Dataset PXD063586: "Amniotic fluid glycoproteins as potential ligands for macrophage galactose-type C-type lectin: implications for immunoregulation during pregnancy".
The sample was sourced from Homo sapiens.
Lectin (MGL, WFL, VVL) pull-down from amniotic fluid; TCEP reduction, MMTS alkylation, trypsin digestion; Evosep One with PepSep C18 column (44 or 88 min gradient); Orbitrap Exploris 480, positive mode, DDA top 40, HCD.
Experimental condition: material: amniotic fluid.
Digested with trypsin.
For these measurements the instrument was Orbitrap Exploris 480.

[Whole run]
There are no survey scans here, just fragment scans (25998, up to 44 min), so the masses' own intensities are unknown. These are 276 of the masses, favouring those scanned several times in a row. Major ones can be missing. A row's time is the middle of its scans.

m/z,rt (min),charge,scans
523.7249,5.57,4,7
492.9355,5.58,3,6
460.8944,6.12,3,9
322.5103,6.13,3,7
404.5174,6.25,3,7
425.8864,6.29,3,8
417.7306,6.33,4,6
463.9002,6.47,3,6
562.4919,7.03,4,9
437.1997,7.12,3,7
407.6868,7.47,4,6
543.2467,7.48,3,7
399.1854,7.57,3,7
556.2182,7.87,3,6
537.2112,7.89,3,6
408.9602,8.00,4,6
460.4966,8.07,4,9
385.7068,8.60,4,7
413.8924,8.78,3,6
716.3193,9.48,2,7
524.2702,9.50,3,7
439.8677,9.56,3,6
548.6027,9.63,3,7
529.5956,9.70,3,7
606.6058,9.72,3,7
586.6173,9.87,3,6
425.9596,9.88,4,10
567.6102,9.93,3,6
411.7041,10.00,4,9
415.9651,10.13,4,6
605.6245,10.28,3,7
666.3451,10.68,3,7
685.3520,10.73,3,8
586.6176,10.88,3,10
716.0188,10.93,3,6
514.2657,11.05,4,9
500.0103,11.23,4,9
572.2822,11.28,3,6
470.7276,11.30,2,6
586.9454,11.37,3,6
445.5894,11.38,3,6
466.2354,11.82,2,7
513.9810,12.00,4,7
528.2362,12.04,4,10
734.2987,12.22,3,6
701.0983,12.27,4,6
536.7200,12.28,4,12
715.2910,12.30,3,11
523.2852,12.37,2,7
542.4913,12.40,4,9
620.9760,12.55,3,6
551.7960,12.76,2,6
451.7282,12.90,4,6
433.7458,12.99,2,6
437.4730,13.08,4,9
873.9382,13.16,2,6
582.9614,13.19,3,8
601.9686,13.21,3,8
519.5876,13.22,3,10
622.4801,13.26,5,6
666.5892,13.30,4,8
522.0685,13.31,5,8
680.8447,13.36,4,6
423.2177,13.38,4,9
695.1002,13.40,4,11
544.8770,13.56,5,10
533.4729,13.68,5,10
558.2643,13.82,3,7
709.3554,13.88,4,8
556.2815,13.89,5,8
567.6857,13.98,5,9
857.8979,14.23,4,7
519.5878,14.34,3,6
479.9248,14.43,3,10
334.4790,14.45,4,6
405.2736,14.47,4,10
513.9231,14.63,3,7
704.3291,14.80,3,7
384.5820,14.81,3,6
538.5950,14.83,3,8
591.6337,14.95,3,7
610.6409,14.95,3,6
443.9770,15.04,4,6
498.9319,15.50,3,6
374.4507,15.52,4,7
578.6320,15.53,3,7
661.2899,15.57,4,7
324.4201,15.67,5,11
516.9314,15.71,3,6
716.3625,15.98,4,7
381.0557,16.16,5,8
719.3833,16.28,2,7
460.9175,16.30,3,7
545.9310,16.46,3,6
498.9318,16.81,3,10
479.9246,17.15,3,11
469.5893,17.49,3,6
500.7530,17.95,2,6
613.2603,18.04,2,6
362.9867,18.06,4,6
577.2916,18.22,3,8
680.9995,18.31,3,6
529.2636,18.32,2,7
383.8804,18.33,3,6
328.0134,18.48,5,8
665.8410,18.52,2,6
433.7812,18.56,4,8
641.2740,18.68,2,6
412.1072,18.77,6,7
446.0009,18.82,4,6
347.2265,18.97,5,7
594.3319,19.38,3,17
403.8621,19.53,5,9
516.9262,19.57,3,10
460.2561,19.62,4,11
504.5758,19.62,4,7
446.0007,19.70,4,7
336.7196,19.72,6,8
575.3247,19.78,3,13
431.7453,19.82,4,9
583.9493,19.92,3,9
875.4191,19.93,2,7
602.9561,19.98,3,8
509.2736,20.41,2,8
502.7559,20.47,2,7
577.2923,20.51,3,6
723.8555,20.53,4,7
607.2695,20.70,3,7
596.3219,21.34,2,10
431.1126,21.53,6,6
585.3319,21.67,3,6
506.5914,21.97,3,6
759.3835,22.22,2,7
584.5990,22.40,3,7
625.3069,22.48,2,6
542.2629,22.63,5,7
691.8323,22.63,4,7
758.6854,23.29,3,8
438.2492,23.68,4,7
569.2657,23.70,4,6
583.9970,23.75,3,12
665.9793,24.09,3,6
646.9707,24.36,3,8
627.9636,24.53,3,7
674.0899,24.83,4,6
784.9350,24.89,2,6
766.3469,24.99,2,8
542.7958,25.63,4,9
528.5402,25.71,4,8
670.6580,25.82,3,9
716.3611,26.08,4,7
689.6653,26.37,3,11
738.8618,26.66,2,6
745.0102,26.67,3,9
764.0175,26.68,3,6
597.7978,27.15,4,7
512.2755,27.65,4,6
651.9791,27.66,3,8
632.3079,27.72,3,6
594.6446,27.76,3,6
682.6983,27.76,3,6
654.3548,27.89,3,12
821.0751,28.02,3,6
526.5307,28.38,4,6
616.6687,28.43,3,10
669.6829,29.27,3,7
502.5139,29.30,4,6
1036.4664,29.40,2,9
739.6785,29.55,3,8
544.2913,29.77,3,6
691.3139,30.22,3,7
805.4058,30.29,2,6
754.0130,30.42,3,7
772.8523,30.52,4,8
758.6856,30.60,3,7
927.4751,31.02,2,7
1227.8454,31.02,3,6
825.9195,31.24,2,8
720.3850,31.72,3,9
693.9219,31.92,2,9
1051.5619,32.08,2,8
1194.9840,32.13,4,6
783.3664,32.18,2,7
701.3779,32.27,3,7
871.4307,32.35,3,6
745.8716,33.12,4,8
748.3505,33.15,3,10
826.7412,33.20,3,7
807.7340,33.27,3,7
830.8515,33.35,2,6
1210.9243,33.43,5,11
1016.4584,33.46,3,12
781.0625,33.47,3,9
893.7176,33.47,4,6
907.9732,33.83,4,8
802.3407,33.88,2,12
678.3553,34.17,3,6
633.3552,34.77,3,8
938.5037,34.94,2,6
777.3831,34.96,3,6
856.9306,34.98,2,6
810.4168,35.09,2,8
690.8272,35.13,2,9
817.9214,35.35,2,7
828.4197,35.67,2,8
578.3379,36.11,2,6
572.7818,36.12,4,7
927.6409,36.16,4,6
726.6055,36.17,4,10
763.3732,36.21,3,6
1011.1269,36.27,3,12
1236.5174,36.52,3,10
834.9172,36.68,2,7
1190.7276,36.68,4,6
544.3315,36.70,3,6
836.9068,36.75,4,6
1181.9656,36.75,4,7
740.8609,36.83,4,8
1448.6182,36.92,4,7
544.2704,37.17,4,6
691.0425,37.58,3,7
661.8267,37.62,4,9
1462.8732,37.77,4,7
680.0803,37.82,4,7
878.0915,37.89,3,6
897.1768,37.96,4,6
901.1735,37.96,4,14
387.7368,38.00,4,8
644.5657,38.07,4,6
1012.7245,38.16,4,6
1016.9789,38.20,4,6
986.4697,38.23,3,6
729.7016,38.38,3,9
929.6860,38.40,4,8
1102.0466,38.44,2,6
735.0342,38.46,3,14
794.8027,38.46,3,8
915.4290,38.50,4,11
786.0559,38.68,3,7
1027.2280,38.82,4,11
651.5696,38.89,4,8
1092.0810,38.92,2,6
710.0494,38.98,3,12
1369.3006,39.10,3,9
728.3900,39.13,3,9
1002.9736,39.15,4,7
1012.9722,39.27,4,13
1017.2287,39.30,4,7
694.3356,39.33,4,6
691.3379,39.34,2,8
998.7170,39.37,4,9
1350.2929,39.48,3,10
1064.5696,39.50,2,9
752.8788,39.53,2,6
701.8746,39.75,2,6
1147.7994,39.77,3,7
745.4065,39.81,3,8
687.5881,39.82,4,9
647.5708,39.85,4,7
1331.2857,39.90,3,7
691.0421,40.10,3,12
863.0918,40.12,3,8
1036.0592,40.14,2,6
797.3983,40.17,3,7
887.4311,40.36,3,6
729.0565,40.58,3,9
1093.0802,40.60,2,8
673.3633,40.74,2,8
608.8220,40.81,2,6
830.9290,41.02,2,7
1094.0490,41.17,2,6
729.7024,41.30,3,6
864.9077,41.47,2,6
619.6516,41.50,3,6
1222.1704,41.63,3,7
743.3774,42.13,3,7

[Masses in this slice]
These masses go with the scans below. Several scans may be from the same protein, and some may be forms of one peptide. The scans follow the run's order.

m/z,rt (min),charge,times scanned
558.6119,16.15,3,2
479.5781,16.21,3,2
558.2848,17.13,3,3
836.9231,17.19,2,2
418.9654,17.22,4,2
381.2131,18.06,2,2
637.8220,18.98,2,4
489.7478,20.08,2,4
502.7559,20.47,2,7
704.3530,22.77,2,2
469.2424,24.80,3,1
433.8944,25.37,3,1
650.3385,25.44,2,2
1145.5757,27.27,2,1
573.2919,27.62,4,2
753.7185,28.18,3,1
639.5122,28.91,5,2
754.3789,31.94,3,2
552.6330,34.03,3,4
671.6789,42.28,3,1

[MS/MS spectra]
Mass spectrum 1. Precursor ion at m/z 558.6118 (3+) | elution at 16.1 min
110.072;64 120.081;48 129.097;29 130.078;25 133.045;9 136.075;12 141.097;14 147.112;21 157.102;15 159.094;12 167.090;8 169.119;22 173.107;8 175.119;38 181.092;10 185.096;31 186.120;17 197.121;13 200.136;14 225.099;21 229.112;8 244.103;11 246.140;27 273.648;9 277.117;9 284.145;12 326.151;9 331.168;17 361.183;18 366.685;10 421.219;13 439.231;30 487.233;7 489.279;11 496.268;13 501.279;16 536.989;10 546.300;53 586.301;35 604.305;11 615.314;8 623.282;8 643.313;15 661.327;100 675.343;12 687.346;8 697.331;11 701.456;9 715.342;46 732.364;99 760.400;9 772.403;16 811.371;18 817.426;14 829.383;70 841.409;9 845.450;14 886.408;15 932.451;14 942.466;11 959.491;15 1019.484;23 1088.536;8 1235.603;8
Identified fragments:
| m/z | ion |
|---|---|
| 110.072 | imm H |
| 120.081 | imm F |
| 175.119 | y1 |
| 225.099 | b2 |
| 277.117 | int. FE |
| 331.168 | y5^2 |
| 361.183 | y3 |
| 366.685 | y6^2 |
| 421.219 | b4-H2O |
| 439.231 | b4 |
| 586.301 | b5 |
| 643.313 | y5-H2O |
| 661.327 | y5 |
| 687.346 | a6 |
| 697.331 | b6-H2O |
| 715.342 | b6 |
| 732.364 | y6 |
| 811.371 | b7-H2O |
| 829.383 | b7 |
| 845.450 | y7 |
| 942.466 | b8 |
| 959.491 | y8 |
| 1088.536 | y9 |
| 1235.603 | y10 |
Candidate sequences:
1. HSTIFENLANK[Carboxymethyl]ADR (toss-up)
Source protein: Serotransferrin (TF, P02787), if the peptide is right

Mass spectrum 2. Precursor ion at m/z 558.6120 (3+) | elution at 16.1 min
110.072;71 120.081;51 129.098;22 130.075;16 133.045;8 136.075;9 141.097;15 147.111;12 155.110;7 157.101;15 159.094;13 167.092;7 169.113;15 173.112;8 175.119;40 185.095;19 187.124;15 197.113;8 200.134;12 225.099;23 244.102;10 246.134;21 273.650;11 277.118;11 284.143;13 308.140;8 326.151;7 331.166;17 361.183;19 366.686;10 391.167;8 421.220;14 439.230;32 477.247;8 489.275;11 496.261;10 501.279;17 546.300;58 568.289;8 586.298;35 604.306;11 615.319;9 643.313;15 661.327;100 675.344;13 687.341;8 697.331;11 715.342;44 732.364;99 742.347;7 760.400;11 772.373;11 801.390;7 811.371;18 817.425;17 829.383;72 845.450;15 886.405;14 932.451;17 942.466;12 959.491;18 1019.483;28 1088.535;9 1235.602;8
Identified fragments:
| m/z | ion |
|---|---|
| 110.072 | imm H |
| 120.081 | imm F |
| 175.119 | y1 |
| 225.099 | b2 |
| 277.118 | int. FE |
| 331.166 | y5^2 |
| 361.183 | y3 |
| 366.686 | y6^2 |
| 421.220 | b4-H2O |
| 439.230 | b4 |
| 568.289 | b5-H2O |
| 586.298 | b5 |
| 643.313 | y5-H2O |
| 661.327 | y5 |
| 697.331 | b6-H2O |
| 715.342 | b6 |
| 732.364 | y6 |
| 801.390 | a7 |
| 811.371 | b7-H2O |
| 829.383 | b7 |
| 845.450 | y7 |
| 942.466 | b8 |
| 959.491 | y8 |
| 1088.535 | y9 |
| 1235.602 | y10 |
Candidate sequences:
1. HSTIFENLANK[Carboxymethyl]ADR (toss-up)
Source protein: Serotransferrin (TF, P02787), if the peptide is right

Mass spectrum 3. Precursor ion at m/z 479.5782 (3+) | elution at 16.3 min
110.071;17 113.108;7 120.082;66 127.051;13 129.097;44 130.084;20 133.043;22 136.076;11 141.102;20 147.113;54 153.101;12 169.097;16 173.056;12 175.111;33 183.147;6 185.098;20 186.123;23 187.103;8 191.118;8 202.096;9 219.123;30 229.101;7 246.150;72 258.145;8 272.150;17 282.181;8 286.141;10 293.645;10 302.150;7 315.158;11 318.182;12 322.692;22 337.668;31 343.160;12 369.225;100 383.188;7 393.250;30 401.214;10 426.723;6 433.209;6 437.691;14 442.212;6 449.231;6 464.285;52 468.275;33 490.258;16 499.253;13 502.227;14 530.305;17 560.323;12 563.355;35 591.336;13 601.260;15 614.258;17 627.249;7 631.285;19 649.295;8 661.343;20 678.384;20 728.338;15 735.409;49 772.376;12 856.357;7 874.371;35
Identified fragments:
| m/z | ion |
|---|---|
| 120.082 | imm F |
| 130.084 | y1-NH3 |
| 133.043 | imm C(cam) |
| 147.113 | y1 |
| 282.181 | y5^2 |
| 286.141 | int. DVA |
| 318.182 | int. VAF |
| 343.160 | int. AGDV |
| 393.250 | y3 |
| 433.209 | int. DVAF |
| 437.691 | b8^2 |
| 442.212 | b3-NH3 |
| 464.285 | y4 |
| 563.355 | y5 |
| 614.258 | b5-NH3 |
| 631.285 | b5 |
| 678.384 | y6 |
| 735.409 | y7 |
| 856.357 | b8-H2O |
| 874.371 | b8 |
Candidate sequences:
1. [Carbamidomethyl]-C[Carbamidomethyl]LKDGAGDVAFVK (toss-up)
2. C[Carbamidomethyl]LK[Carbamidomethyl]DGAGDVAFVK (long shot)
Source protein: Serotransferrin (TF, P02787), if the peptide is right

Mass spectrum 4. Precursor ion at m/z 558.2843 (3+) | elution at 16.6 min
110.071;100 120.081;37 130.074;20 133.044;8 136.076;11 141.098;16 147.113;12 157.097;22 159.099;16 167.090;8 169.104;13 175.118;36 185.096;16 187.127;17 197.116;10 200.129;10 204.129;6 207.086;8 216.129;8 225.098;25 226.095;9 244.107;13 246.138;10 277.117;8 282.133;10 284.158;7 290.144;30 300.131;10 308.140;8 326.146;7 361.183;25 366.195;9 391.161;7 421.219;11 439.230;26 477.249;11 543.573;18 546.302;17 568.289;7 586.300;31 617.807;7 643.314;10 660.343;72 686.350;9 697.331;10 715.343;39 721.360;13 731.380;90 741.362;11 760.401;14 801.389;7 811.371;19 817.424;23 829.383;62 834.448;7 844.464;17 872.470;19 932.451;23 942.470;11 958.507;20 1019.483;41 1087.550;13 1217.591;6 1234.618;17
Identified fragments:
| m/z | ion |
|---|---|
| 110.071 | imm H |
| 120.081 | imm F |
| 175.118 | y1 |
| 207.086 | b2-H2O |
| 225.098 | b2 |
| 277.117 | int. FE |
| 290.144 | y2 |
| 326.146 | b3 |
| 361.183 | y3 |
| 366.195 | y6^2 |
| 391.161 | int. FEN |
| 421.219 | b4-H2O |
| 439.230 | b4 |
| 546.302 | y4 |
| 568.289 | b5-H2O |
| 586.300 | b5 |
| 617.807 | y10^2 |
| 643.314 | y5-NH3 |
| 660.343 | y5 |
| 697.331 | b6-H2O |
| 715.343 | b6 |
| 731.380 | y6 |
| 741.362 | b13-NH3^2 |
| 801.389 | a7 |
| 811.371 | b7-H2O |
| 829.383 | b7 |
| 844.464 | y7 |
| 942.470 | b8 |
| 958.507 | y8 |
| 1087.550 | y9 |
| 1217.591 | y10-NH3 |
| 1234.618 | y10 |
Candidate sequences:
1. HSTIFENLANK[Carbamidomethyl]ADR (very likely)
Source protein: Serotransferrin (TF, P02787)

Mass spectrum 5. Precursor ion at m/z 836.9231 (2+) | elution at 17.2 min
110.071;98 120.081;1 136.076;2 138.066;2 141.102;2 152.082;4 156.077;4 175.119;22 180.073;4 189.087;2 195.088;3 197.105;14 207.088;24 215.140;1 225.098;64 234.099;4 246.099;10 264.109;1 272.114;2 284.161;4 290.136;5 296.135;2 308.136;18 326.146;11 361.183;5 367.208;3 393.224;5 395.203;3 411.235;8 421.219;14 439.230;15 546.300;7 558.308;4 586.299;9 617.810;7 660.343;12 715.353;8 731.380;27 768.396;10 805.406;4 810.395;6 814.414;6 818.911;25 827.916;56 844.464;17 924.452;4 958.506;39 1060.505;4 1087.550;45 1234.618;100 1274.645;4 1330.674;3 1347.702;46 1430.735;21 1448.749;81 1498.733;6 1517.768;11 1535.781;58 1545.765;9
The same neutral mass as scan 4, at another charge. Recurring here: scan 4's y4, y5, y6, y7, y8, y9, y10 and y10^2.
Identified fragments:
| m/z | ion |
|---|---|
| 110.071 | imm H |
| 120.081 | imm F |
| 175.119 | y1 |
| 189.087 | int. ST |
| 197.105 | a2 |
| 207.088 | b2-H2O |
| 215.140 | int. TI |
| 225.098 | b2 |
| 308.136 | b3-H2O |
| 326.146 | b3 |
| 361.183 | y3 |
| 411.235 | a4 |
| 421.219 | b4-H2O |
| 439.230 | b4 |
| 546.300 | y4 |
| 558.308 | a5 |
| 586.299 | b5 |
| 617.810 | y10^2 |
| 660.343 | y5 |
| 731.380 | y6 |
| 768.396 | y13^2 |
| 827.916 | precursor-H2O^2 |
| 844.464 | y7 |
| 924.452 | b8-H2O |
| 958.506 | y8 |
| 1087.550 | y9 |
| 1234.618 | y10 |
| 1330.674 | y11-NH3 |
| 1347.702 | y11 |
| 1430.735 | y12-H2O |
| 1448.749 | y12 |
| 1498.733 | b13 |
| 1517.768 | y13-H2O |
| 1535.781 | y13 |
Candidate sequences:
1. HSTIFENLANK[Carbamidomethyl]ADR (likely)
Source protein: Serotransferrin (TF, P02787), if the peptide is right

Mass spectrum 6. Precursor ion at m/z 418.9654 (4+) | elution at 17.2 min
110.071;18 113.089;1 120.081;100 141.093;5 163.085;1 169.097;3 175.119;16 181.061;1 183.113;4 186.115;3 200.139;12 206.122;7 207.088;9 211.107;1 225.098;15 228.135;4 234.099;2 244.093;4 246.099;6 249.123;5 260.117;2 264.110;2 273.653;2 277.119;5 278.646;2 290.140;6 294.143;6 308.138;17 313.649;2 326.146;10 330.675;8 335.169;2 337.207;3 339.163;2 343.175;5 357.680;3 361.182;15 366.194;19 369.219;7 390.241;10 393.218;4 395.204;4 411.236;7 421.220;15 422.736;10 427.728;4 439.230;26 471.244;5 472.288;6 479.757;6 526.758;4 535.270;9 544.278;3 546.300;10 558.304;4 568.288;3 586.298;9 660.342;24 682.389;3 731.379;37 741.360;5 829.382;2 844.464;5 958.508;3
The same neutral mass as scan 4, in a different charge state. Shared peaks include that scan's y1, y3, y4, y5, y6, y6^2, y7 and y8.
Identified fragments:
| m/z | ion |
|---|---|
| 110.071 | imm H |
| 120.081 | imm F |
| 175.119 | y1 |
| 200.139 | int. NL-CO |
| 207.088 | b2-H2O |
| 225.098 | b2 |
| 228.135 | int. NL |
| 244.093 | int. EN |
| 249.123 | int. FE-CO |
| 273.653 | y4^2 |
| 277.119 | int. FE |
| 308.138 | b3-H2O |
| 326.146 | b3 |
| 330.675 | y5^2 |
| 343.175 | y3-H2O |
| 357.680 | y6-NH3^2 |
| 361.182 | y3 |
| 366.194 | y6^2 |
| 411.236 | a4 |
| 421.220 | b4-H2O |
| 422.736 | y7^2 |
| 439.230 | b4 |
| 471.244 | y8-NH3^2 |
| 479.757 | y8^2 |
| 535.270 | y9-H2O^2 |
| 544.278 | y9^2 |
| 546.300 | y4 |
| 558.304 | a5 |
| 568.288 | b5-H2O |
| 586.298 | b5 |
| 660.342 | y5 |
| 731.379 | y6 |
| 741.360 | b13-NH3^2 |
| 829.382 | b7 |
| 844.464 | y7 |
| 958.508 | y8 |
Candidate sequences:
1. HSTIFENLANK[Carbamidomethyl]ADR (very likely)
Source protein: Serotransferrin (TF, P02787)

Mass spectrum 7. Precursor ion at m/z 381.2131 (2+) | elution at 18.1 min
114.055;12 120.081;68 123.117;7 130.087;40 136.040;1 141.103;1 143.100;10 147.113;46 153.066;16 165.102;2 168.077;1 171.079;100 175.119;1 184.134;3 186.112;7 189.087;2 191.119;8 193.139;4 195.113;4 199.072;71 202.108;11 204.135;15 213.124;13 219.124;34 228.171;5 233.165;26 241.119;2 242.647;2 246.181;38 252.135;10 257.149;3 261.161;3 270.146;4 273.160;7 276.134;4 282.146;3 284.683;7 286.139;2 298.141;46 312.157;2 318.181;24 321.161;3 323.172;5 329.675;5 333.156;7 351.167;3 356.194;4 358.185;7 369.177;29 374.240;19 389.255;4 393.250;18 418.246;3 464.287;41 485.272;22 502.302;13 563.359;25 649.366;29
Identified fragments:
| m/z | ion |
|---|---|
| 120.081 | imm F |
| 130.087 | y1-NH3 |
| 147.113 | y1 |
| 171.079 | a2 |
| 199.072 | b2 |
| 228.171 | y2-H2O |
| 246.181 | y2 |
| 270.146 | a3 |
| 286.139 | int. DVA |
| 298.141 | b3 |
| 318.181 | int. VAF |
| 351.167 | b4-H2O |
| 369.177 | b4 |
| 393.250 | y3 |
| 464.287 | y4 |
| 563.359 | y5 |
Candidate sequences:
1. [Delta:H(2)C(2)]-GDVAFVK (very likely)
Source protein: Serotransferrin (TF, P02787) (or a close relative)

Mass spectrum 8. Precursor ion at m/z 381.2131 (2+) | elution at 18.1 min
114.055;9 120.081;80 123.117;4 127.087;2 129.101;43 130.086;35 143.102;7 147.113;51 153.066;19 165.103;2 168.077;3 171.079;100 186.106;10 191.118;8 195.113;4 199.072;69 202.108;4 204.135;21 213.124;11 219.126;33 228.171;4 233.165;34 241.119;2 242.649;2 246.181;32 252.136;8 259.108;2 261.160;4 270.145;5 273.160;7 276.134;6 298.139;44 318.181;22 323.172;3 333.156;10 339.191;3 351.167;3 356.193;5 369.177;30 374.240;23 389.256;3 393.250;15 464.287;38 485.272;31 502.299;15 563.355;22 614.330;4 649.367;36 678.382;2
The same precursor as scan 7 and at about the same time. The peaks in common include scan 7's b2, b3, b4, y1, y2, y3, y4 and y5.
Identified fragments:
| m/z | ion |
|---|---|
| 120.081 | imm F |
| 129.101 | y1-H2O |
| 130.086 | y1-NH3 |
| 147.113 | y1 |
| 199.072 | b2 |
| 228.171 | y2-H2O |
| 246.181 | y2 |
| 270.145 | a3 |
| 298.139 | b3 |
| 318.181 | int. VAF |
| 351.167 | b4-H2O |
| 369.177 | b4 |
| 393.250 | y3 |
| 464.287 | y4 |
| 563.355 | y5 |
| 678.382 | y6 |
Candidate sequences:
1. [Delta:H(2)C(2)]-GDVAFVK (very likely)
Source protein: Serotransferrin (TF, P02787) (or a close relative)

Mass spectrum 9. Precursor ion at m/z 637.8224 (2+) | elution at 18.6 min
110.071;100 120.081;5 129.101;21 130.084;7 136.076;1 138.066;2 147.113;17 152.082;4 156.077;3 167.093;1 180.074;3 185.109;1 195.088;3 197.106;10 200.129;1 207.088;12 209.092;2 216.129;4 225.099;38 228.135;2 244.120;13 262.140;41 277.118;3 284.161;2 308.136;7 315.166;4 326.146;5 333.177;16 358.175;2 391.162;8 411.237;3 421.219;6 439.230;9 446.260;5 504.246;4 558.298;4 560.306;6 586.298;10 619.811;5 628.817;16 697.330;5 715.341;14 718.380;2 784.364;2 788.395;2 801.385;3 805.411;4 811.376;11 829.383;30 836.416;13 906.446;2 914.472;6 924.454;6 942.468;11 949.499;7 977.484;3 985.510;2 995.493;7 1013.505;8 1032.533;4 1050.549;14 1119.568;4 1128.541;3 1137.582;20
Against scan 4, this peptide measures about 398.20 Da lighter. Recurring here: that scan's b2, b3, b4, b5, b6, b7 and b8. Shifted by that mass: that scan's y5 to 262.140 (y2 here), y6 to 333.177 (y3 here), y7 to 446.260 (y4 here), y8 to 560.306 (y5 here), y10 to 836.416 (y7 here).
Identified fragments:
| m/z | ion |
|---|---|
| 110.071 | imm H |
| 120.081 | imm F |
| 129.101 | y1-H2O |
| 130.084 | y1-NH3 |
| 147.113 | y1 |
| 197.106 | a2 |
| 207.088 | b2-H2O |
| 225.099 | b2 |
| 228.135 | int. NL |
| 262.140 | y2 |
| 277.118 | int. FE |
| 308.136 | b3-H2O |
| 315.166 | y3-H2O |
| 326.146 | b3 |
| 333.177 | y3 |
| 358.175 | b6^2 |
| 391.162 | int. FEN |
| 411.237 | a4 |
| 421.219 | b4-H2O |
| 439.230 | b4 |
| 446.260 | y4 |
| 504.246 | int. IFEN |
| 560.306 | y5 |
| 586.298 | b5 |
| 628.817 | precursor-H2O^2 |
| 697.330 | b6-H2O |
| 715.341 | b6 |
| 801.385 | a7 |
| 811.376 | b7-H2O |
| 829.383 | b7 |
| 836.416 | y7 |
| 914.472 | a8 |
| 924.454 | b8-H2O |
| 942.468 | b8 |
| 949.499 | y8 |
| 985.510 | a9 |
| 995.493 | b9-H2O |
| 1013.505 | b9 |
| 1032.533 | y9-H2O |
| 1050.549 | y9 |
| 1119.568 | y10-H2O |
| 1128.541 | b10 |
| 1137.582 | y10 |
Candidate sequences:
1. HSTIFENLAN[Deamidated]K (near certain)
Source protein: Serotransferrin (TF, P02787)

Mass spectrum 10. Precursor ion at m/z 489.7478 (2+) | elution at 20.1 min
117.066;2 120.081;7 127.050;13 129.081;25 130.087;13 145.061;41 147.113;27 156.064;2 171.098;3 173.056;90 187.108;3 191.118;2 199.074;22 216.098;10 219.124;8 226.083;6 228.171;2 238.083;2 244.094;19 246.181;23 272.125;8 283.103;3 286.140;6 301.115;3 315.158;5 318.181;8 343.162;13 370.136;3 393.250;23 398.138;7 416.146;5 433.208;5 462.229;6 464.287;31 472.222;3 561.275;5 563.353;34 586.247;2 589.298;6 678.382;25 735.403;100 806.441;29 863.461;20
Against scan 7, this peptide measures about 217.07 Da heavier. Recurring here: scan 7's y1, y2, y3, y4 and y5. Moved by the same mass: scan 7's b2 to 416.146 (b5 here), b4 to 586.247 (b7 here).
Identified fragments:
| m/z | ion |
|---|---|
| 120.081 | imm F |
| 130.087 | y1-NH3 |
| 145.061 | a2 |
| 147.113 | y1 |
| 173.056 | b2 |
| 216.098 | a3 |
| 226.083 | b3-H2O |
| 228.171 | y2-H2O |
| 244.094 | b3 |
| 246.181 | y2 |
| 272.125 | int. GDV |
| 283.103 | b4-H2O |
| 286.140 | int. DVA |
| 301.115 | b4 |
| 318.181 | int. VAF |
| 343.162 | int. AGDV |
| 393.250 | y3 |
| 416.146 | b5 |
| 433.208 | int. DVAF |
| 464.287 | y4 |
| 563.353 | y5 |
| 586.247 | b7 |
| 678.382 | y6 |
| 735.403 | y7 |
| 806.441 | y8 |
| 863.461 | y9 |
Candidate sequences:
1. DGAGDVAFVK (near certain)
Source protein: Serotransferrin (TF, P02787)

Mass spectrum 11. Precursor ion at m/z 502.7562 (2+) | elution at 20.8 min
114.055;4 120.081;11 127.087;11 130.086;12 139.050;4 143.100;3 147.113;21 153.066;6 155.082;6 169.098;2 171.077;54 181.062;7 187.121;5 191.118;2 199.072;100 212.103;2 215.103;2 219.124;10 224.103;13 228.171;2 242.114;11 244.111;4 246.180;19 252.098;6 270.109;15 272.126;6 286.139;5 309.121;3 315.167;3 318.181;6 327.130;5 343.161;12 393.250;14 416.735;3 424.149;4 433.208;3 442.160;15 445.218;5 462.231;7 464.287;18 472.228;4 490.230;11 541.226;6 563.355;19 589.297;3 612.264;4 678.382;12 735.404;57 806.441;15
Against scan 10, this peptide measures about 26.02 Da heavier. Shared peaks include scan 10's y1, y2, y3, y4, y5, y6, y7 and y8. Shifted by that mass: scan 10's b2 to 199.072, b3 to 270.109, b4 to 327.130, b5 to 442.160, b7 to 612.264.
Identified fragments:
| m/z | ion |
|---|---|
| 114.055 | a1 |
| 120.081 | imm F |
| 130.086 | y1-NH3 |
| 147.113 | y1 |
| 171.077 | a2 |
| 181.062 | b2-H2O |
| 199.072 | b2 |
| 215.103 | int. DV |
| 228.171 | y2-H2O |
| 242.114 | a3 |
| 246.180 | y2 |
| 252.098 | b3-H2O |
| 270.109 | b3 |
| 272.126 | int. GDV |
| 286.139 | int. DVA |
| 309.121 | b4-H2O |
| 318.181 | int. VAF |
| 327.130 | b4 |
| 343.161 | int. AGDV |
| 393.250 | y3 |
| 424.149 | b5-H2O |
| 433.208 | int. DVAF |
| 442.160 | b5 |
| 464.287 | y4 |
| 541.226 | b6 |
| 563.355 | y5 |
| 612.264 | b7 |
| 678.382 | y6 |
| 735.404 | y7 |
| 806.441 | y8 |
Candidate sequences:
1. [Delta:H(2)C(2)]-DGAGDVAFVK (very likely)
Source protein: Serotransferrin (TF, P02787)

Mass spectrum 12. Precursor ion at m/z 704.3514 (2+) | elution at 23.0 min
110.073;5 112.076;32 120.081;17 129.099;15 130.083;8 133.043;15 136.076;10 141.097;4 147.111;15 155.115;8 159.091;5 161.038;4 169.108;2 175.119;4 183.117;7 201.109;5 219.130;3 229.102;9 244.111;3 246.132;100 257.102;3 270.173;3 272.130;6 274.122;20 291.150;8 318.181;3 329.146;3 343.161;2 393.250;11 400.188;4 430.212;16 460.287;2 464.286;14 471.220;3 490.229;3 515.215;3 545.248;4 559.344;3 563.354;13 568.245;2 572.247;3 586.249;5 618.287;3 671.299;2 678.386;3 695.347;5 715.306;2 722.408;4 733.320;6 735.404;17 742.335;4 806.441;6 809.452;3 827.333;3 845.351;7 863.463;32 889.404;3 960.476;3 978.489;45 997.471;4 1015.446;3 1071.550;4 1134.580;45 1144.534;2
Compared with scan 10, the neutral mass is about 429.21 Da heavier. Recurring here: that scan's y1, y3, y4, y5, y6, y7, y8 and y9. Moved by the same mass: scan 10's b5 to 845.351 (b8 here), b7 to 1015.446 (b10 here).
Identified fragments:
| m/z | ion |
|---|---|
| 120.081 | imm F |
| 133.043 | a1 |
| 147.111 | y1 |
| 274.122 | b2 |
| 318.181 | int. VAF |
| 329.146 | int. K[Formyl]DG |
| 343.161 | int. AGDV |
| 393.250 | y3 |
| 430.212 | b3 |
| 464.286 | y4 |
| 563.354 | y5 |
| 678.386 | y6 |
| 695.347 | precursor-H2O^2 |
| 735.404 | y7 |
| 806.441 | y8 |
| 827.333 | b8-H2O |
| 845.351 | b8 |
| 863.463 | y9 |
| 960.476 | y10-H2O |
| 978.489 | y10 |
| 1015.446 | b10 |
| 1134.580 | y11 |
Candidate sequences:
1. C[Carbamidomethyl]LK[Formyl]DGAGDVAFVK (very likely)
Source protein: Serotransferrin (TF, P02787)

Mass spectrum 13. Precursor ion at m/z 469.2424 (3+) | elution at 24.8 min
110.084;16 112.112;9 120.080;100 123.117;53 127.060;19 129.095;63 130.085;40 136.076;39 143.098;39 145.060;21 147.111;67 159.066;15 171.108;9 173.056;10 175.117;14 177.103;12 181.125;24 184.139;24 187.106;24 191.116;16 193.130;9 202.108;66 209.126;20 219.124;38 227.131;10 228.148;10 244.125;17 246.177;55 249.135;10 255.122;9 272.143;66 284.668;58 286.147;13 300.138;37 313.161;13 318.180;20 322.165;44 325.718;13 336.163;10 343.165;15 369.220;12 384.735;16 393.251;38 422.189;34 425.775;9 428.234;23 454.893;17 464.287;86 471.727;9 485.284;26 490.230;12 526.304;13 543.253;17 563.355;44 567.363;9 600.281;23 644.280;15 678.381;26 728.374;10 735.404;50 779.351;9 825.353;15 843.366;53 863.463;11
Relative to scan 11, this peptide measures about 401.21 Da heavier. Recurring here: scan 11's y1, y2, y3, y4, y5, y6 and y7. Shifted by that mass: scan 11's b2 to 600.281 (b5 here), b5 to 843.366 (b8 here).
Identified fragments:
| m/z | ion |
|---|---|
| 120.080 | imm F |
| 130.085 | y1-NH3 |
| 145.060 | int. DG-CO |
| 147.111 | y1 |
| 173.056 | int. DG |
| 246.177 | y2 |
| 272.143 | a2 |
| 300.138 | b2 |
| 318.180 | int. VAF |
| 336.163 | b6^2 |
| 393.251 | y3 |
| 422.189 | b8^2 |
| 428.234 | b3 |
| 464.287 | y4 |
| 471.727 | b9^2 |
| 543.253 | b4 |
| 563.355 | y5 |
| 600.281 | b5 |
| 678.381 | y6 |
| 735.404 | y7 |
| 825.353 | b8-H2O |
| 843.366 | b8 |
| 863.463 | y9 |
Candidate sequences:
1. [Delta:H(2)C(2)]-C[Carbamidomethyl]LKDGAGDVAFVK (very likely)
Source protein: Serotransferrin (TF, P02787)

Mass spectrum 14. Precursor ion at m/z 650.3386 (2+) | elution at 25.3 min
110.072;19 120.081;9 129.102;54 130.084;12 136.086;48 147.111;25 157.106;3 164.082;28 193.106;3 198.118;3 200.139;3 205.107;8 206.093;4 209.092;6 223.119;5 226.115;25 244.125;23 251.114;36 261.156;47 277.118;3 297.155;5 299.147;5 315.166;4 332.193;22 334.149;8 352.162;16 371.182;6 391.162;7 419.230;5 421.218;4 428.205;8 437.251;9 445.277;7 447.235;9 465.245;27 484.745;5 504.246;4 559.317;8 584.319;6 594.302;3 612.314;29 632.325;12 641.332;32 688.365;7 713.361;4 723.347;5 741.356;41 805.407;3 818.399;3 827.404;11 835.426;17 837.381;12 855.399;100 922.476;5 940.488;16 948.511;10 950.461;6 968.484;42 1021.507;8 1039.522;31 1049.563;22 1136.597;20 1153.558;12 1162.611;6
Identified fragments:
| m/z | ion |
|---|---|
| 110.072 | imm H |
| 120.081 | imm F |
| 129.102 | y1-H2O |
| 130.084 | y1-NH3 |
| 136.086 | a1 |
| 147.111 | y1 |
| 164.082 | b1 |
| 223.119 | a2 |
| 251.114 | b2 |
| 261.156 | y2 |
| 277.118 | int. FE |
| 315.166 | y3-NH3 |
| 332.193 | y3 |
| 334.149 | b3-H2O |
| 352.162 | b3 |
| 371.182 | b6^2 |
| 391.162 | int. FEN |
| 428.205 | b7^2 |
| 437.251 | a4 |
| 445.277 | y4 |
| 447.235 | b4-H2O |
| 465.245 | b4 |
| 484.745 | b8^2 |
| 504.246 | int. IFEN |
| 559.317 | y5 |
| 584.319 | a5 |
| 594.302 | b5-H2O |
| 612.314 | b5 |
| 641.332 | precursor-H2O^2 |
| 688.365 | y6 |
| 713.361 | a6 |
| 723.347 | b6-H2O |
| 741.356 | b6 |
| 818.399 | y7-NH3 |
| 827.404 | a7 |
| 835.426 | y7 |
| 837.381 | b7-H2O |
| 855.399 | b7 |
| 940.488 | a8 |
| 948.511 | y8 |
| 968.484 | b8 |
| 1021.507 | b9-H2O |
| 1039.522 | b9 |
| 1049.563 | y9 |
| 1136.597 | y10 |
| 1153.558 | b10 |
Candidate sequences:
1. [Delta:H(2)C(2)]-HSTIFENLANK (very likely)
Source protein: Serotransferrin (TF, P02787)

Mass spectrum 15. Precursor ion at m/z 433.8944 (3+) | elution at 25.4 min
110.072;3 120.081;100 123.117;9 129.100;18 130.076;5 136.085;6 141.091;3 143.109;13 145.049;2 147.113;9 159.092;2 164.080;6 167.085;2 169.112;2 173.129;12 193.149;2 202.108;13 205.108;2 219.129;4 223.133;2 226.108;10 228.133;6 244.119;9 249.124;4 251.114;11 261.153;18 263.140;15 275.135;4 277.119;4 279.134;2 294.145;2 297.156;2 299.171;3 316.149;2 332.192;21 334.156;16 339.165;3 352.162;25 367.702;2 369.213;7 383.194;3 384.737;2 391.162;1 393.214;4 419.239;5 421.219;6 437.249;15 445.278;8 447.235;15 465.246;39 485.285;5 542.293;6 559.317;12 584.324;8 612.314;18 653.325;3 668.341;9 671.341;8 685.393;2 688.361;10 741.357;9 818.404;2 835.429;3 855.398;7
Same neutral mass as scan 14, in a different charge state and at about the same time. Recurring here: that scan's b7, y1, y2, y3, y4, y5, y6 and y7.
Identified fragments:
| m/z | ion |
|---|---|
| 110.072 | imm H |
| 120.081 | imm F |
| 129.100 | y1-H2O |
| 136.085 | a1 |
| 147.113 | y1 |
| 164.080 | b1 |
| 228.133 | int. NL |
| 249.124 | int. FE-CO |
| 251.114 | b2 |
| 261.153 | y2 |
| 277.119 | int. FE |
| 299.171 | int. NLA |
| 332.192 | y3 |
| 352.162 | b3 |
| 391.162 | int. FEN |
| 437.249 | a4 |
| 445.278 | y4 |
| 447.235 | b4-H2O |
| 465.246 | b4 |
| 542.293 | y5-NH3 |
| 559.317 | y5 |
| 612.314 | b5 |
| 671.341 | y6-NH3 |
| 688.361 | y6 |
| 741.357 | b6 |
| 818.404 | y7-NH3 |
| 835.429 | y7 |
| 855.398 | b7 |
Candidate sequences:
1. [Delta:H(2)C(2)]-HSTIFENLANK (very likely)
Source protein: Serotransferrin (TF, P02787)

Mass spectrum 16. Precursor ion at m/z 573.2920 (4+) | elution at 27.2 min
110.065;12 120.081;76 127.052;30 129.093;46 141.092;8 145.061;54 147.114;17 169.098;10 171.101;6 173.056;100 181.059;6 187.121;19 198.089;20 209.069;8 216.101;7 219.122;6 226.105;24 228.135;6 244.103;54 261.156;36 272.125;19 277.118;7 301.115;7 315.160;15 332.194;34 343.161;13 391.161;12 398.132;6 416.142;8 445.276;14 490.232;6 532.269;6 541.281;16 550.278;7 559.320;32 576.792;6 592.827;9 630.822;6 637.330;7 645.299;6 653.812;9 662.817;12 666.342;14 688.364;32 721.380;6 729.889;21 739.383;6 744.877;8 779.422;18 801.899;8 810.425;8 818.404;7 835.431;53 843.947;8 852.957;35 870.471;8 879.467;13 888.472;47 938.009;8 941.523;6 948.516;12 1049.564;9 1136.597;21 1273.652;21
Against scan 10, the neutral mass is about 1311.66 Da heavier. The peaks in common include that scan's b2, b4, b5 and y1.
Identified fragments:
| m/z | ion |
|---|---|
| 120.081 | imm F |
| 145.061 | a2 |
| 147.114 | y1 |
| 173.056 | b2 |
| 216.101 | a3 |
| 228.135 | int. NL |
| 261.156 | y2 |
| 272.125 | int. GDV |
| 277.118 | int. FE |
| 301.115 | b4 |
| 332.194 | y3 |
| 343.161 | int. AGDV |
| 391.161 | int. FEN |
| 398.132 | b5-H2O |
| 416.142 | b5 |
| 445.276 | y4 |
| 559.320 | y5 |
| 637.330 | y11^2 |
| 662.817 | b13-H2O^2 |
| 688.364 | y6 |
| 721.380 | y12-NH3^2 |
| 729.889 | y12^2 |
| 779.422 | y13^2 |
| 801.899 | b15^2 |
| 818.404 | y7-NH3 |
| 835.431 | y7 |
| 843.947 | y14-H2O^2 |
| 852.957 | y14^2 |
| 879.467 | y15-H2O^2 |
| 888.472 | y15^2 |
| 938.009 | y16^2 |
| 948.516 | y8 |
| 1049.564 | y9 |
| 1136.597 | y10 |
| 1273.652 | y11 |
Candidate sequences:
1. DGAGDVAFVK[Carbamidomethyl]HSTIFENLANK (very likely)
Source protein: Serotransferrin (TF, P02787)

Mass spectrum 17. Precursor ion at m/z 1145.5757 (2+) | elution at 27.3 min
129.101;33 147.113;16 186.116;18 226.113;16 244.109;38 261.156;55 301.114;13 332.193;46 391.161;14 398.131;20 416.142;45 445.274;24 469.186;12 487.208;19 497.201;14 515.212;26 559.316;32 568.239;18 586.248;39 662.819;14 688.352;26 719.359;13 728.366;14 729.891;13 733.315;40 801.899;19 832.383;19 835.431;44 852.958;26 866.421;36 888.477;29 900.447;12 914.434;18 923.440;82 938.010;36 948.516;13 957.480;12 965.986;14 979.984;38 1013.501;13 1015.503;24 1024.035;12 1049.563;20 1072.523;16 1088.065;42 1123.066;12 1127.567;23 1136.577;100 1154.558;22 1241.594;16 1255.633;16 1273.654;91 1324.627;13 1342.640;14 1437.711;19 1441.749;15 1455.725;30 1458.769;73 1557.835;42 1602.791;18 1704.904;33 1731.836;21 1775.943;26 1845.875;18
The same neutral mass as scan 16, in a different charge state and at about the same time. Recurring here: that scan's y7, y8, y9, y11, y12^2, y14^2, y15^2 and y16^2.
Identified fragments:
| m/z | ion |
|---|---|
| 129.101 | y1-H2O |
| 147.113 | y1 |
| 261.156 | y2 |
| 301.114 | b4 |
| 332.193 | y3 |
| 391.161 | int. FEN |
| 398.131 | b5-H2O |
| 416.142 | b5 |
| 445.274 | y4 |
| 497.201 | b6-H2O |
| 515.212 | b6 |
| 559.316 | y5 |
| 568.239 | b7-H2O |
| 586.248 | b7 |
| 662.819 | b13-H2O^2 |
| 719.359 | b14-H2O^2 |
| 728.366 | b14^2 |
| 729.891 | y12^2 |
| 733.315 | b8 |
| 801.899 | b15^2 |
| 832.383 | b9 |
| 835.431 | y7 |
| 852.958 | y14^2 |
| 866.421 | b16^2 |
| 888.477 | y15^2 |
| 914.434 | b17-H2O^2 |
| 923.440 | b17^2 |
| 938.010 | y16^2 |
| 948.516 | y8 |
| 979.984 | b18^2 |
| 1015.503 | b19^2 |
| 1024.035 | y18^2 |
| 1049.563 | y9 |
| 1072.523 | b20^2 |
| 1088.065 | y20^2 |
| 1154.558 | b11 |
| 1241.594 | b12 |
| 1255.633 | y11-H2O |
| 1273.654 | y11 |
| 1324.627 | b13-H2O |
| 1342.640 | b13 |
| 1437.711 | b14-H2O |
| 1441.749 | y12-NH3 |
| 1455.725 | b14 |
| 1458.769 | y12 |
| 1557.835 | y13 |
| 1602.791 | b15 |
| 1704.904 | y14 |
| 1731.836 | b16 |
| 1775.943 | y15 |
| 1845.875 | b17 |
Candidate sequences:
1. DGAGDVAFVK[Carbamidomethyl]HSTIFENLANK (very likely)
Source protein: Serotransferrin (TF, P02787)

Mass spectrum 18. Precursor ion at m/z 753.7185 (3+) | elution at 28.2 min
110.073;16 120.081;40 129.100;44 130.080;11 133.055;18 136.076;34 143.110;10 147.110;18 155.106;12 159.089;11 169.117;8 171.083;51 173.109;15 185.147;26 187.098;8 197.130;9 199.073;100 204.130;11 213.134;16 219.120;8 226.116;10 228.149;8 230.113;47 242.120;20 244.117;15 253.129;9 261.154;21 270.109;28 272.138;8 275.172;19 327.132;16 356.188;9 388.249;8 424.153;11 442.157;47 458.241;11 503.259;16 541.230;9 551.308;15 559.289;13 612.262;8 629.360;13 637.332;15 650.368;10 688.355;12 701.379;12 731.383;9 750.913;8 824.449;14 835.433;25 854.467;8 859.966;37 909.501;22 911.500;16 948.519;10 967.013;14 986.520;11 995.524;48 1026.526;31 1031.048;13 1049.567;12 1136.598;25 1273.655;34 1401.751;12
Compared with scan 17, the neutral mass is about 31.00 Da lighter. Recurring here: that scan's y2, y7, y8, y9 and y11. Shifted by that mass: scan 17's b4 to 270.109 (b3 here).
Identified fragments:
| m/z | ion |
|---|---|
| 110.073 | imm H |
| 120.081 | imm F |
| 199.073 | b2 |
| 261.154 | y2 |
| 270.109 | b3 |
| 327.132 | b4 |
| 442.157 | b5 |
| 541.230 | b6 |
| 612.262 | b7 |
| 637.332 | y11^2 |
| 701.379 | y12^2 |
| 750.913 | y13^2 |
| 824.449 | y14^2 |
| 835.433 | y7 |
| 859.966 | y15^2 |
| 909.501 | y16^2 |
| 948.519 | y8 |
| 967.013 | y17^2 |
| 986.520 | y18-H2O^2 |
| 995.524 | y18^2 |
| 1031.048 | y19^2 |
| 1049.567 | y9 |
| 1136.598 | y10 |
| 1273.655 | y11 |
| 1401.751 | y12 |
Candidate sequences:
1. [Delta:H(2)C(2)]-DGAGDVAFVKHSTIFENLANK (very likely)
Source protein: Serotransferrin (TF, P02787)

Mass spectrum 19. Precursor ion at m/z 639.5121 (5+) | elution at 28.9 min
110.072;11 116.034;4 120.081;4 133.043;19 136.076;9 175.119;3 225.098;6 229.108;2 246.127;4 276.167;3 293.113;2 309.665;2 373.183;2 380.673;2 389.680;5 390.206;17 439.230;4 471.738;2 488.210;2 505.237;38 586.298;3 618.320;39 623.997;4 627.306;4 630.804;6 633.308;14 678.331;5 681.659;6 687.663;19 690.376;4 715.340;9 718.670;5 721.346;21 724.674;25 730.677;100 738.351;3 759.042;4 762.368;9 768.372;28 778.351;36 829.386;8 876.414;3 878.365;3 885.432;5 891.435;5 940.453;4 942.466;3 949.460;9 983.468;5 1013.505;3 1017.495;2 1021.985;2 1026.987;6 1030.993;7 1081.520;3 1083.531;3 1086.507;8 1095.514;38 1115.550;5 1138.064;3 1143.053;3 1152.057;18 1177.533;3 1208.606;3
Identified fragments:
| m/z | ion |
|---|---|
| 110.072 | imm H |
| 120.081 | imm F |
| 133.043 | imm C(cam) |
| 136.076 | imm Y |
| 175.119 | y1 |
| 225.098 | b2 |
| 276.167 | y2 |
| 293.113 | int. YE |
| 309.665 | y5^2 |
| 373.183 | y3-NH3 |
| 380.673 | y6-H2O^2 |
| 389.680 | y6^2 |
| 390.206 | y3 |
| 439.230 | b4 |
| 471.738 | b8^2 |
| 488.210 | y4-NH3 |
| 505.237 | y4 |
| 586.298 | b5 |
| 618.320 | y5 |
| 633.308 | b16^3 |
| 687.663 | b17^3 |
| 715.340 | b6 |
| 730.677 | b18^3 |
| 768.372 | b19^3 |
| 778.351 | y6 |
| 829.386 | b7 |
| 885.432 | b15^2 |
| 891.435 | y7 |
| 940.453 | b16-H2O^2 |
| 942.466 | b8 |
| 949.460 | b16^2 |
| 1013.505 | b9 |
| 1021.985 | b17-H2O^2 |
| 1030.993 | b17^2 |
| 1086.507 | b18-H2O^2 |
| 1095.514 | b18^2 |
| 1115.550 | y9-H2O |
| 1143.053 | b19-H2O^2 |
| 1152.057 | b19^2 |
| 1208.606 | b20^2 |
Candidate sequences:
1. HSTIFENLANK[Carbamidomethyl]ADRDQYELLC[Carbamidomethyl]LDNTR (toss-up)
2. HSTIFENLANKADRD[Carbamidomethyl]QYELLC[Carbamidomethyl]LDNTR (long shot)
3. HSTIFENLANKAD[Carbamidomethyl]RDQYELLC[Carbamidomethyl]LDNTR (long shot)
Source protein: Serotransferrin (TF, P02787), if the peptide is right

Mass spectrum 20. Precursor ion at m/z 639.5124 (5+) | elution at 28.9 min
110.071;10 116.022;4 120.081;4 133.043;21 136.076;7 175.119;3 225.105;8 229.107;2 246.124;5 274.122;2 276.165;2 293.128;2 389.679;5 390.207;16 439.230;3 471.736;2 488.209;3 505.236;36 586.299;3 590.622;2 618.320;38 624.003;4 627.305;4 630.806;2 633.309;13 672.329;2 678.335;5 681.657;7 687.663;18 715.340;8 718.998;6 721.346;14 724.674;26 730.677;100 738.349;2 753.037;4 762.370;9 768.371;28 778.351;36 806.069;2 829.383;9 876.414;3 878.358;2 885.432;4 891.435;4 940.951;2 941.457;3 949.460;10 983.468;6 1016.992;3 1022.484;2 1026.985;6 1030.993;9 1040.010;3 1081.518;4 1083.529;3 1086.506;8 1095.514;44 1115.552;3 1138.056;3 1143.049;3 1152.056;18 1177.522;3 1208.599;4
Against scan 6, this peptide measures about 1520.69 Da heavier. The peaks in common include that scan's b4, b5, b7 and y1.
Identified fragments:
| m/z | ion |
|---|---|
| 110.071 | imm H |
| 120.081 | imm F |
| 133.043 | imm C(cam) |
| 136.076 | imm Y |
| 175.119 | y1 |
| 274.122 | int. LC[Carbamidomethyl] |
| 276.165 | y2 |
| 389.679 | y6^2 |
| 390.207 | y3 |
| 439.230 | b4 |
| 471.736 | b8^2 |
| 488.209 | y4-NH3 |
| 505.236 | y4 |
| 586.299 | b5 |
| 590.622 | b15^3 |
| 618.320 | y5 |
| 633.309 | b16^3 |
| 687.663 | b17^3 |
| 715.340 | b6 |
| 730.677 | b18^3 |
| 768.371 | b19^3 |
| 778.351 | y6 |
| 806.069 | b20^3 |
| 829.383 | b7 |
| 885.432 | b15^2 |
| 891.435 | y7 |
| 940.951 | b16-NH3^2 |
| 941.457 | b16-NH3^2 M+1 |
| 949.460 | b16^2 |
| 1022.484 | b17-NH3^2 |
| 1030.993 | b17^2 |
| 1086.506 | b18-H2O^2 |
| 1095.514 | b18^2 |
| 1115.552 | y9-H2O |
| 1143.049 | b19-H2O^2 |
| 1152.056 | b19^2 |
| 1208.599 | b20^2 |
Candidate sequences:
1. HSTIFENLANK[Carbamidomethyl]ADRDQYELLC[Carbamidomethyl]LDNTR (toss-up)
2. HSTIFENLANKADRD[Carbamidomethyl]QYELLC[Carbamidomethyl]LDNTR (long shot)
Source protein: Serotransferrin (TF, P02787), if the peptide is right

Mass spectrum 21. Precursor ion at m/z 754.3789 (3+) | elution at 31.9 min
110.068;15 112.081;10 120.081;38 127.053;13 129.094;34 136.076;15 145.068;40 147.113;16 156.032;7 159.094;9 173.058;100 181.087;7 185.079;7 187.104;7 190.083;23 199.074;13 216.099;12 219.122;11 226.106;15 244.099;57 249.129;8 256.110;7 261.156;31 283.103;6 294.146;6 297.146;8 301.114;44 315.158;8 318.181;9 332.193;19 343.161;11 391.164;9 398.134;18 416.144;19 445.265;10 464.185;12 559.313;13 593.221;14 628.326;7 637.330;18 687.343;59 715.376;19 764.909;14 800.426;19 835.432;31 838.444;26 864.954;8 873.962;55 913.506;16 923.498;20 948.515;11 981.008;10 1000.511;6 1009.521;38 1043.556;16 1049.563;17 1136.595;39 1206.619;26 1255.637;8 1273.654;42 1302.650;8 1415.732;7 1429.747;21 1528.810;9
Relative to scan 17, the neutral mass is about 29.02 Da lighter. Shared peaks include that scan's b5, y1, y2, y3, y7, y8, y9 and y11. Shifted by that mass, divided by the ion's charge: that scan's y12 to 1429.747, y12^2 to 715.376, y13 to 1528.810, y14^2 to 838.444, y15^2 to 873.962.
Identified fragments:
| m/z | ion |
|---|---|
| 120.081 | imm F |
| 147.113 | y1 |
| 173.058 | b2 |
| 216.099 | a3 |
| 261.156 | y2 |
| 283.103 | b4-H2O |
| 301.114 | b4 |
| 318.181 | int. VAF |
| 332.193 | y3 |
| 343.161 | int. AGDV |
| 391.164 | int. FEN |
| 398.134 | b5-H2O |
| 416.144 | b5 |
| 628.326 | y11-H2O^2 |
| 637.330 | y11^2 |
| 715.376 | y12^2 |
| 764.909 | y13^2 |
| 835.432 | y7 |
| 838.444 | y14^2 |
| 864.954 | y15-H2O^2 |
| 873.962 | y15^2 |
| 923.498 | y16^2 |
| 948.515 | y8 |
| 981.008 | y17^2 |
| 1000.511 | y18-H2O^2 |
| 1009.521 | y18^2 |
| 1049.563 | y9 |
| 1136.595 | y10 |
| 1255.637 | y11-H2O |
| 1273.654 | y11 |
| 1429.747 | y12 |
| 1528.810 | y13 |
Candidate sequences:
1. DGAGDVAFVK[Formyl]HSTIFENLANK (very likely)
Source protein: Serotransferrin (TF, P02787)

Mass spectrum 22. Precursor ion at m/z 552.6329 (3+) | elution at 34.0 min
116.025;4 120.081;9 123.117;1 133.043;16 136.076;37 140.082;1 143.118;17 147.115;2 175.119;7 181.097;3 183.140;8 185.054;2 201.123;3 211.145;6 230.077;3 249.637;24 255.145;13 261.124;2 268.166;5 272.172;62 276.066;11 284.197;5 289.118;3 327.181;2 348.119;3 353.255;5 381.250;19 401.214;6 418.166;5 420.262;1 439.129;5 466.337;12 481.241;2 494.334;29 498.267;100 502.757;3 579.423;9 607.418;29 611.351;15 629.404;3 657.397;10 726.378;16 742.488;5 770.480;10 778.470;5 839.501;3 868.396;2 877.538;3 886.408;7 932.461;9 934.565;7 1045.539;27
Identified fragments:
| m/z | ion |
|---|---|
| 133.043 | imm C(cam) |
| 136.076 | imm Y |
| 175.119 | y1 |
| 211.145 | b2 |
| 249.637 | y4^2 |
| 255.145 | y2-NH3 |
| 268.166 | int. PIG |
| 272.172 | y2 |
| 276.066 | int. C[Carbamidomethyl]D |
| 284.197 | int. IGL |
| 353.255 | a4 |
| 381.250 | b4 |
| 401.214 | y3 |
| 439.129 | int. YC[Carbamidomethyl]D |
| 466.337 | a5 |
| 481.241 | y4-NH3 |
| 494.334 | b5 |
| 498.267 | y4 |
| 579.423 | a6 |
| 607.418 | b6 |
| 611.351 | y5 |
| 657.397 | int. PIGLLY |
| 726.378 | y6 |
| 742.488 | a7 |
| 770.480 | b7 |
| 868.396 | y7-H2O |
| 886.408 | y7 |
| 1045.539 | b9 |
Candidate sequences:
1. IPIGLLYC[Carbamidomethyl]DLPEPR (near certain)
Source protein: Serotransferrin (TF, P02787)

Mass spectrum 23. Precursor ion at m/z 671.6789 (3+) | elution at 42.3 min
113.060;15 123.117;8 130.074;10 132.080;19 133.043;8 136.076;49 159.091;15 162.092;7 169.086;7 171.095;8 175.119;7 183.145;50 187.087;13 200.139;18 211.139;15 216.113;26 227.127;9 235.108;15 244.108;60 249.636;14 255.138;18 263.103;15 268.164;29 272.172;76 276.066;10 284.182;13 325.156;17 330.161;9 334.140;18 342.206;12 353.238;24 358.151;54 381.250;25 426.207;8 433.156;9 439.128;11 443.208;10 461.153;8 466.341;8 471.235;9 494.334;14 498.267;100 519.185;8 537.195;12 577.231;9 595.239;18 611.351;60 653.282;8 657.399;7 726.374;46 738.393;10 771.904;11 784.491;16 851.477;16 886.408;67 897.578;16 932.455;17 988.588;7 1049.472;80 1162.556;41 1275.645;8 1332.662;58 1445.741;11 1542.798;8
Relative to scan 22, this peptide measures about 357.14 Da heavier. The peaks in common include that scan's y1, y2, y4, y4^2, y5, y6 and y7. Moved by the same mass: scan 22's b4 to 738.393 (b7 here), b5 to 851.477 (b8 here).
Identified fragments:
| m/z | ion |
|---|---|
| 133.043 | imm C(cam) |
| 136.076 | imm Y |
| 159.091 | imm W |
| 175.119 | y1 |
| 216.113 | a2 |
| 244.108 | b2 |
| 249.636 | y4^2 |
| 268.164 | int. PIG |
| 272.172 | y2 |
| 276.066 | int. C[Carbamidomethyl]D |
| 358.151 | b3 |
| 381.250 | int. IPIG |
| 439.128 | int. YC[Carbamidomethyl]D |
| 471.235 | b4 |
| 494.334 | int. PIGLL |
| 498.267 | y4 |
| 611.351 | y5 |
| 657.399 | int. PIGLLY |
| 726.374 | y6 |
| 738.393 | b7 |
| 771.904 | y13^2 |
| 851.477 | b8 |
| 886.408 | y7 |
| 1049.472 | y8 |
| 1162.556 | y9 |
| 1275.645 | y10 |
| 1332.662 | y11 |
| 1445.741 | y12 |
| 1542.798 | y13 |
Candidate sequences:
1. GWNIPIGLLYC[Carbamidomethyl]DLPEPR (near certain)
Source protein: Serotransferrin (TF, P02787)

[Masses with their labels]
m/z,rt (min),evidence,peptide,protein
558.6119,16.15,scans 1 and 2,HSTIFENLANK[Carboxymethyl]ADR (uncertain),"TF, if the peptide is right"
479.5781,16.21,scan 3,[Carbamidomethyl]-C[Carbamidomethyl]LKDGAGDVAFVK (only a guess),"TF, if the peptide is right"
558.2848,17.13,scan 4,HSTIFENLANK[Carbamidomethyl]ADR,TF
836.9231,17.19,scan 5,HSTIFENLANK[Carbamidomethyl]ADR (uncertain),"TF, if the peptide is right"
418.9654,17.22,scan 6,HSTIFENLANK[Carbamidomethyl]ADR,TF
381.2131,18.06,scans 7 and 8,[Delta:H(2)C(2)]-GDVAFVK,TF (or a close relative)
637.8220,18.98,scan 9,HSTIFENLAN[Deamidated]K,TF
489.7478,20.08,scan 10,DGAGDVAFVK,TF
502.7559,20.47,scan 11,[Delta:H(2)C(2)]-DGAGDVAFVK,TF
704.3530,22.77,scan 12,C[Carbamidomethyl]LK[Formyl]DGAGDVAFVK,TF
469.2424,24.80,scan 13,[Delta:H(2)C(2)]-C[Carbamidomethyl]LKDGAGDVAFVK,TF
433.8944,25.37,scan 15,[Delta:H(2)C(2)]-HSTIFENLANK,TF
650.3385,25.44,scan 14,[Delta:H(2)C(2)]-HSTIFENLANK,TF
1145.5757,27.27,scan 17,DGAGDVAFVK[Carbamidomethyl]HSTIFENLANK,TF
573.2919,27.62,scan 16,DGAGDVAFVK[Carbamidomethyl]HSTIFENLANK,TF
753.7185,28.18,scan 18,[Delta:H(2)C(2)]-DGAGDVAFVKHSTIFENLANK,TF
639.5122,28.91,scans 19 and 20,HSTIFENLANK[Carbamidomethyl]ADRDQYELLC[Carbamidomethyl]LDNTR (uncertain),"TF, if the peptide is right"
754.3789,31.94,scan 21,DGAGDVAFVK[Formyl]HSTIFENLANK,TF
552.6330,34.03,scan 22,IPIGLLYC[Carbamidomethyl]DLPEPR,TF
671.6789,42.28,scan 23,GWNIPIGLLYC[Carbamidomethyl]DLPEPR,TF

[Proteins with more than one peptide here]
- Scans 4, 6, 7, 8, 9, 10, 11, 12, 13, 14, 15, 16, 17, 18, 21, 22 and 23: 8 peptides of Serotransferrin (TF, P02787). These scans cover residues 146-162 and 213-239 of its 698 residues. 1 of the peptides could also come from a close relative. Scans 1, 2, 3, 5, 19 and 20 may belong here too.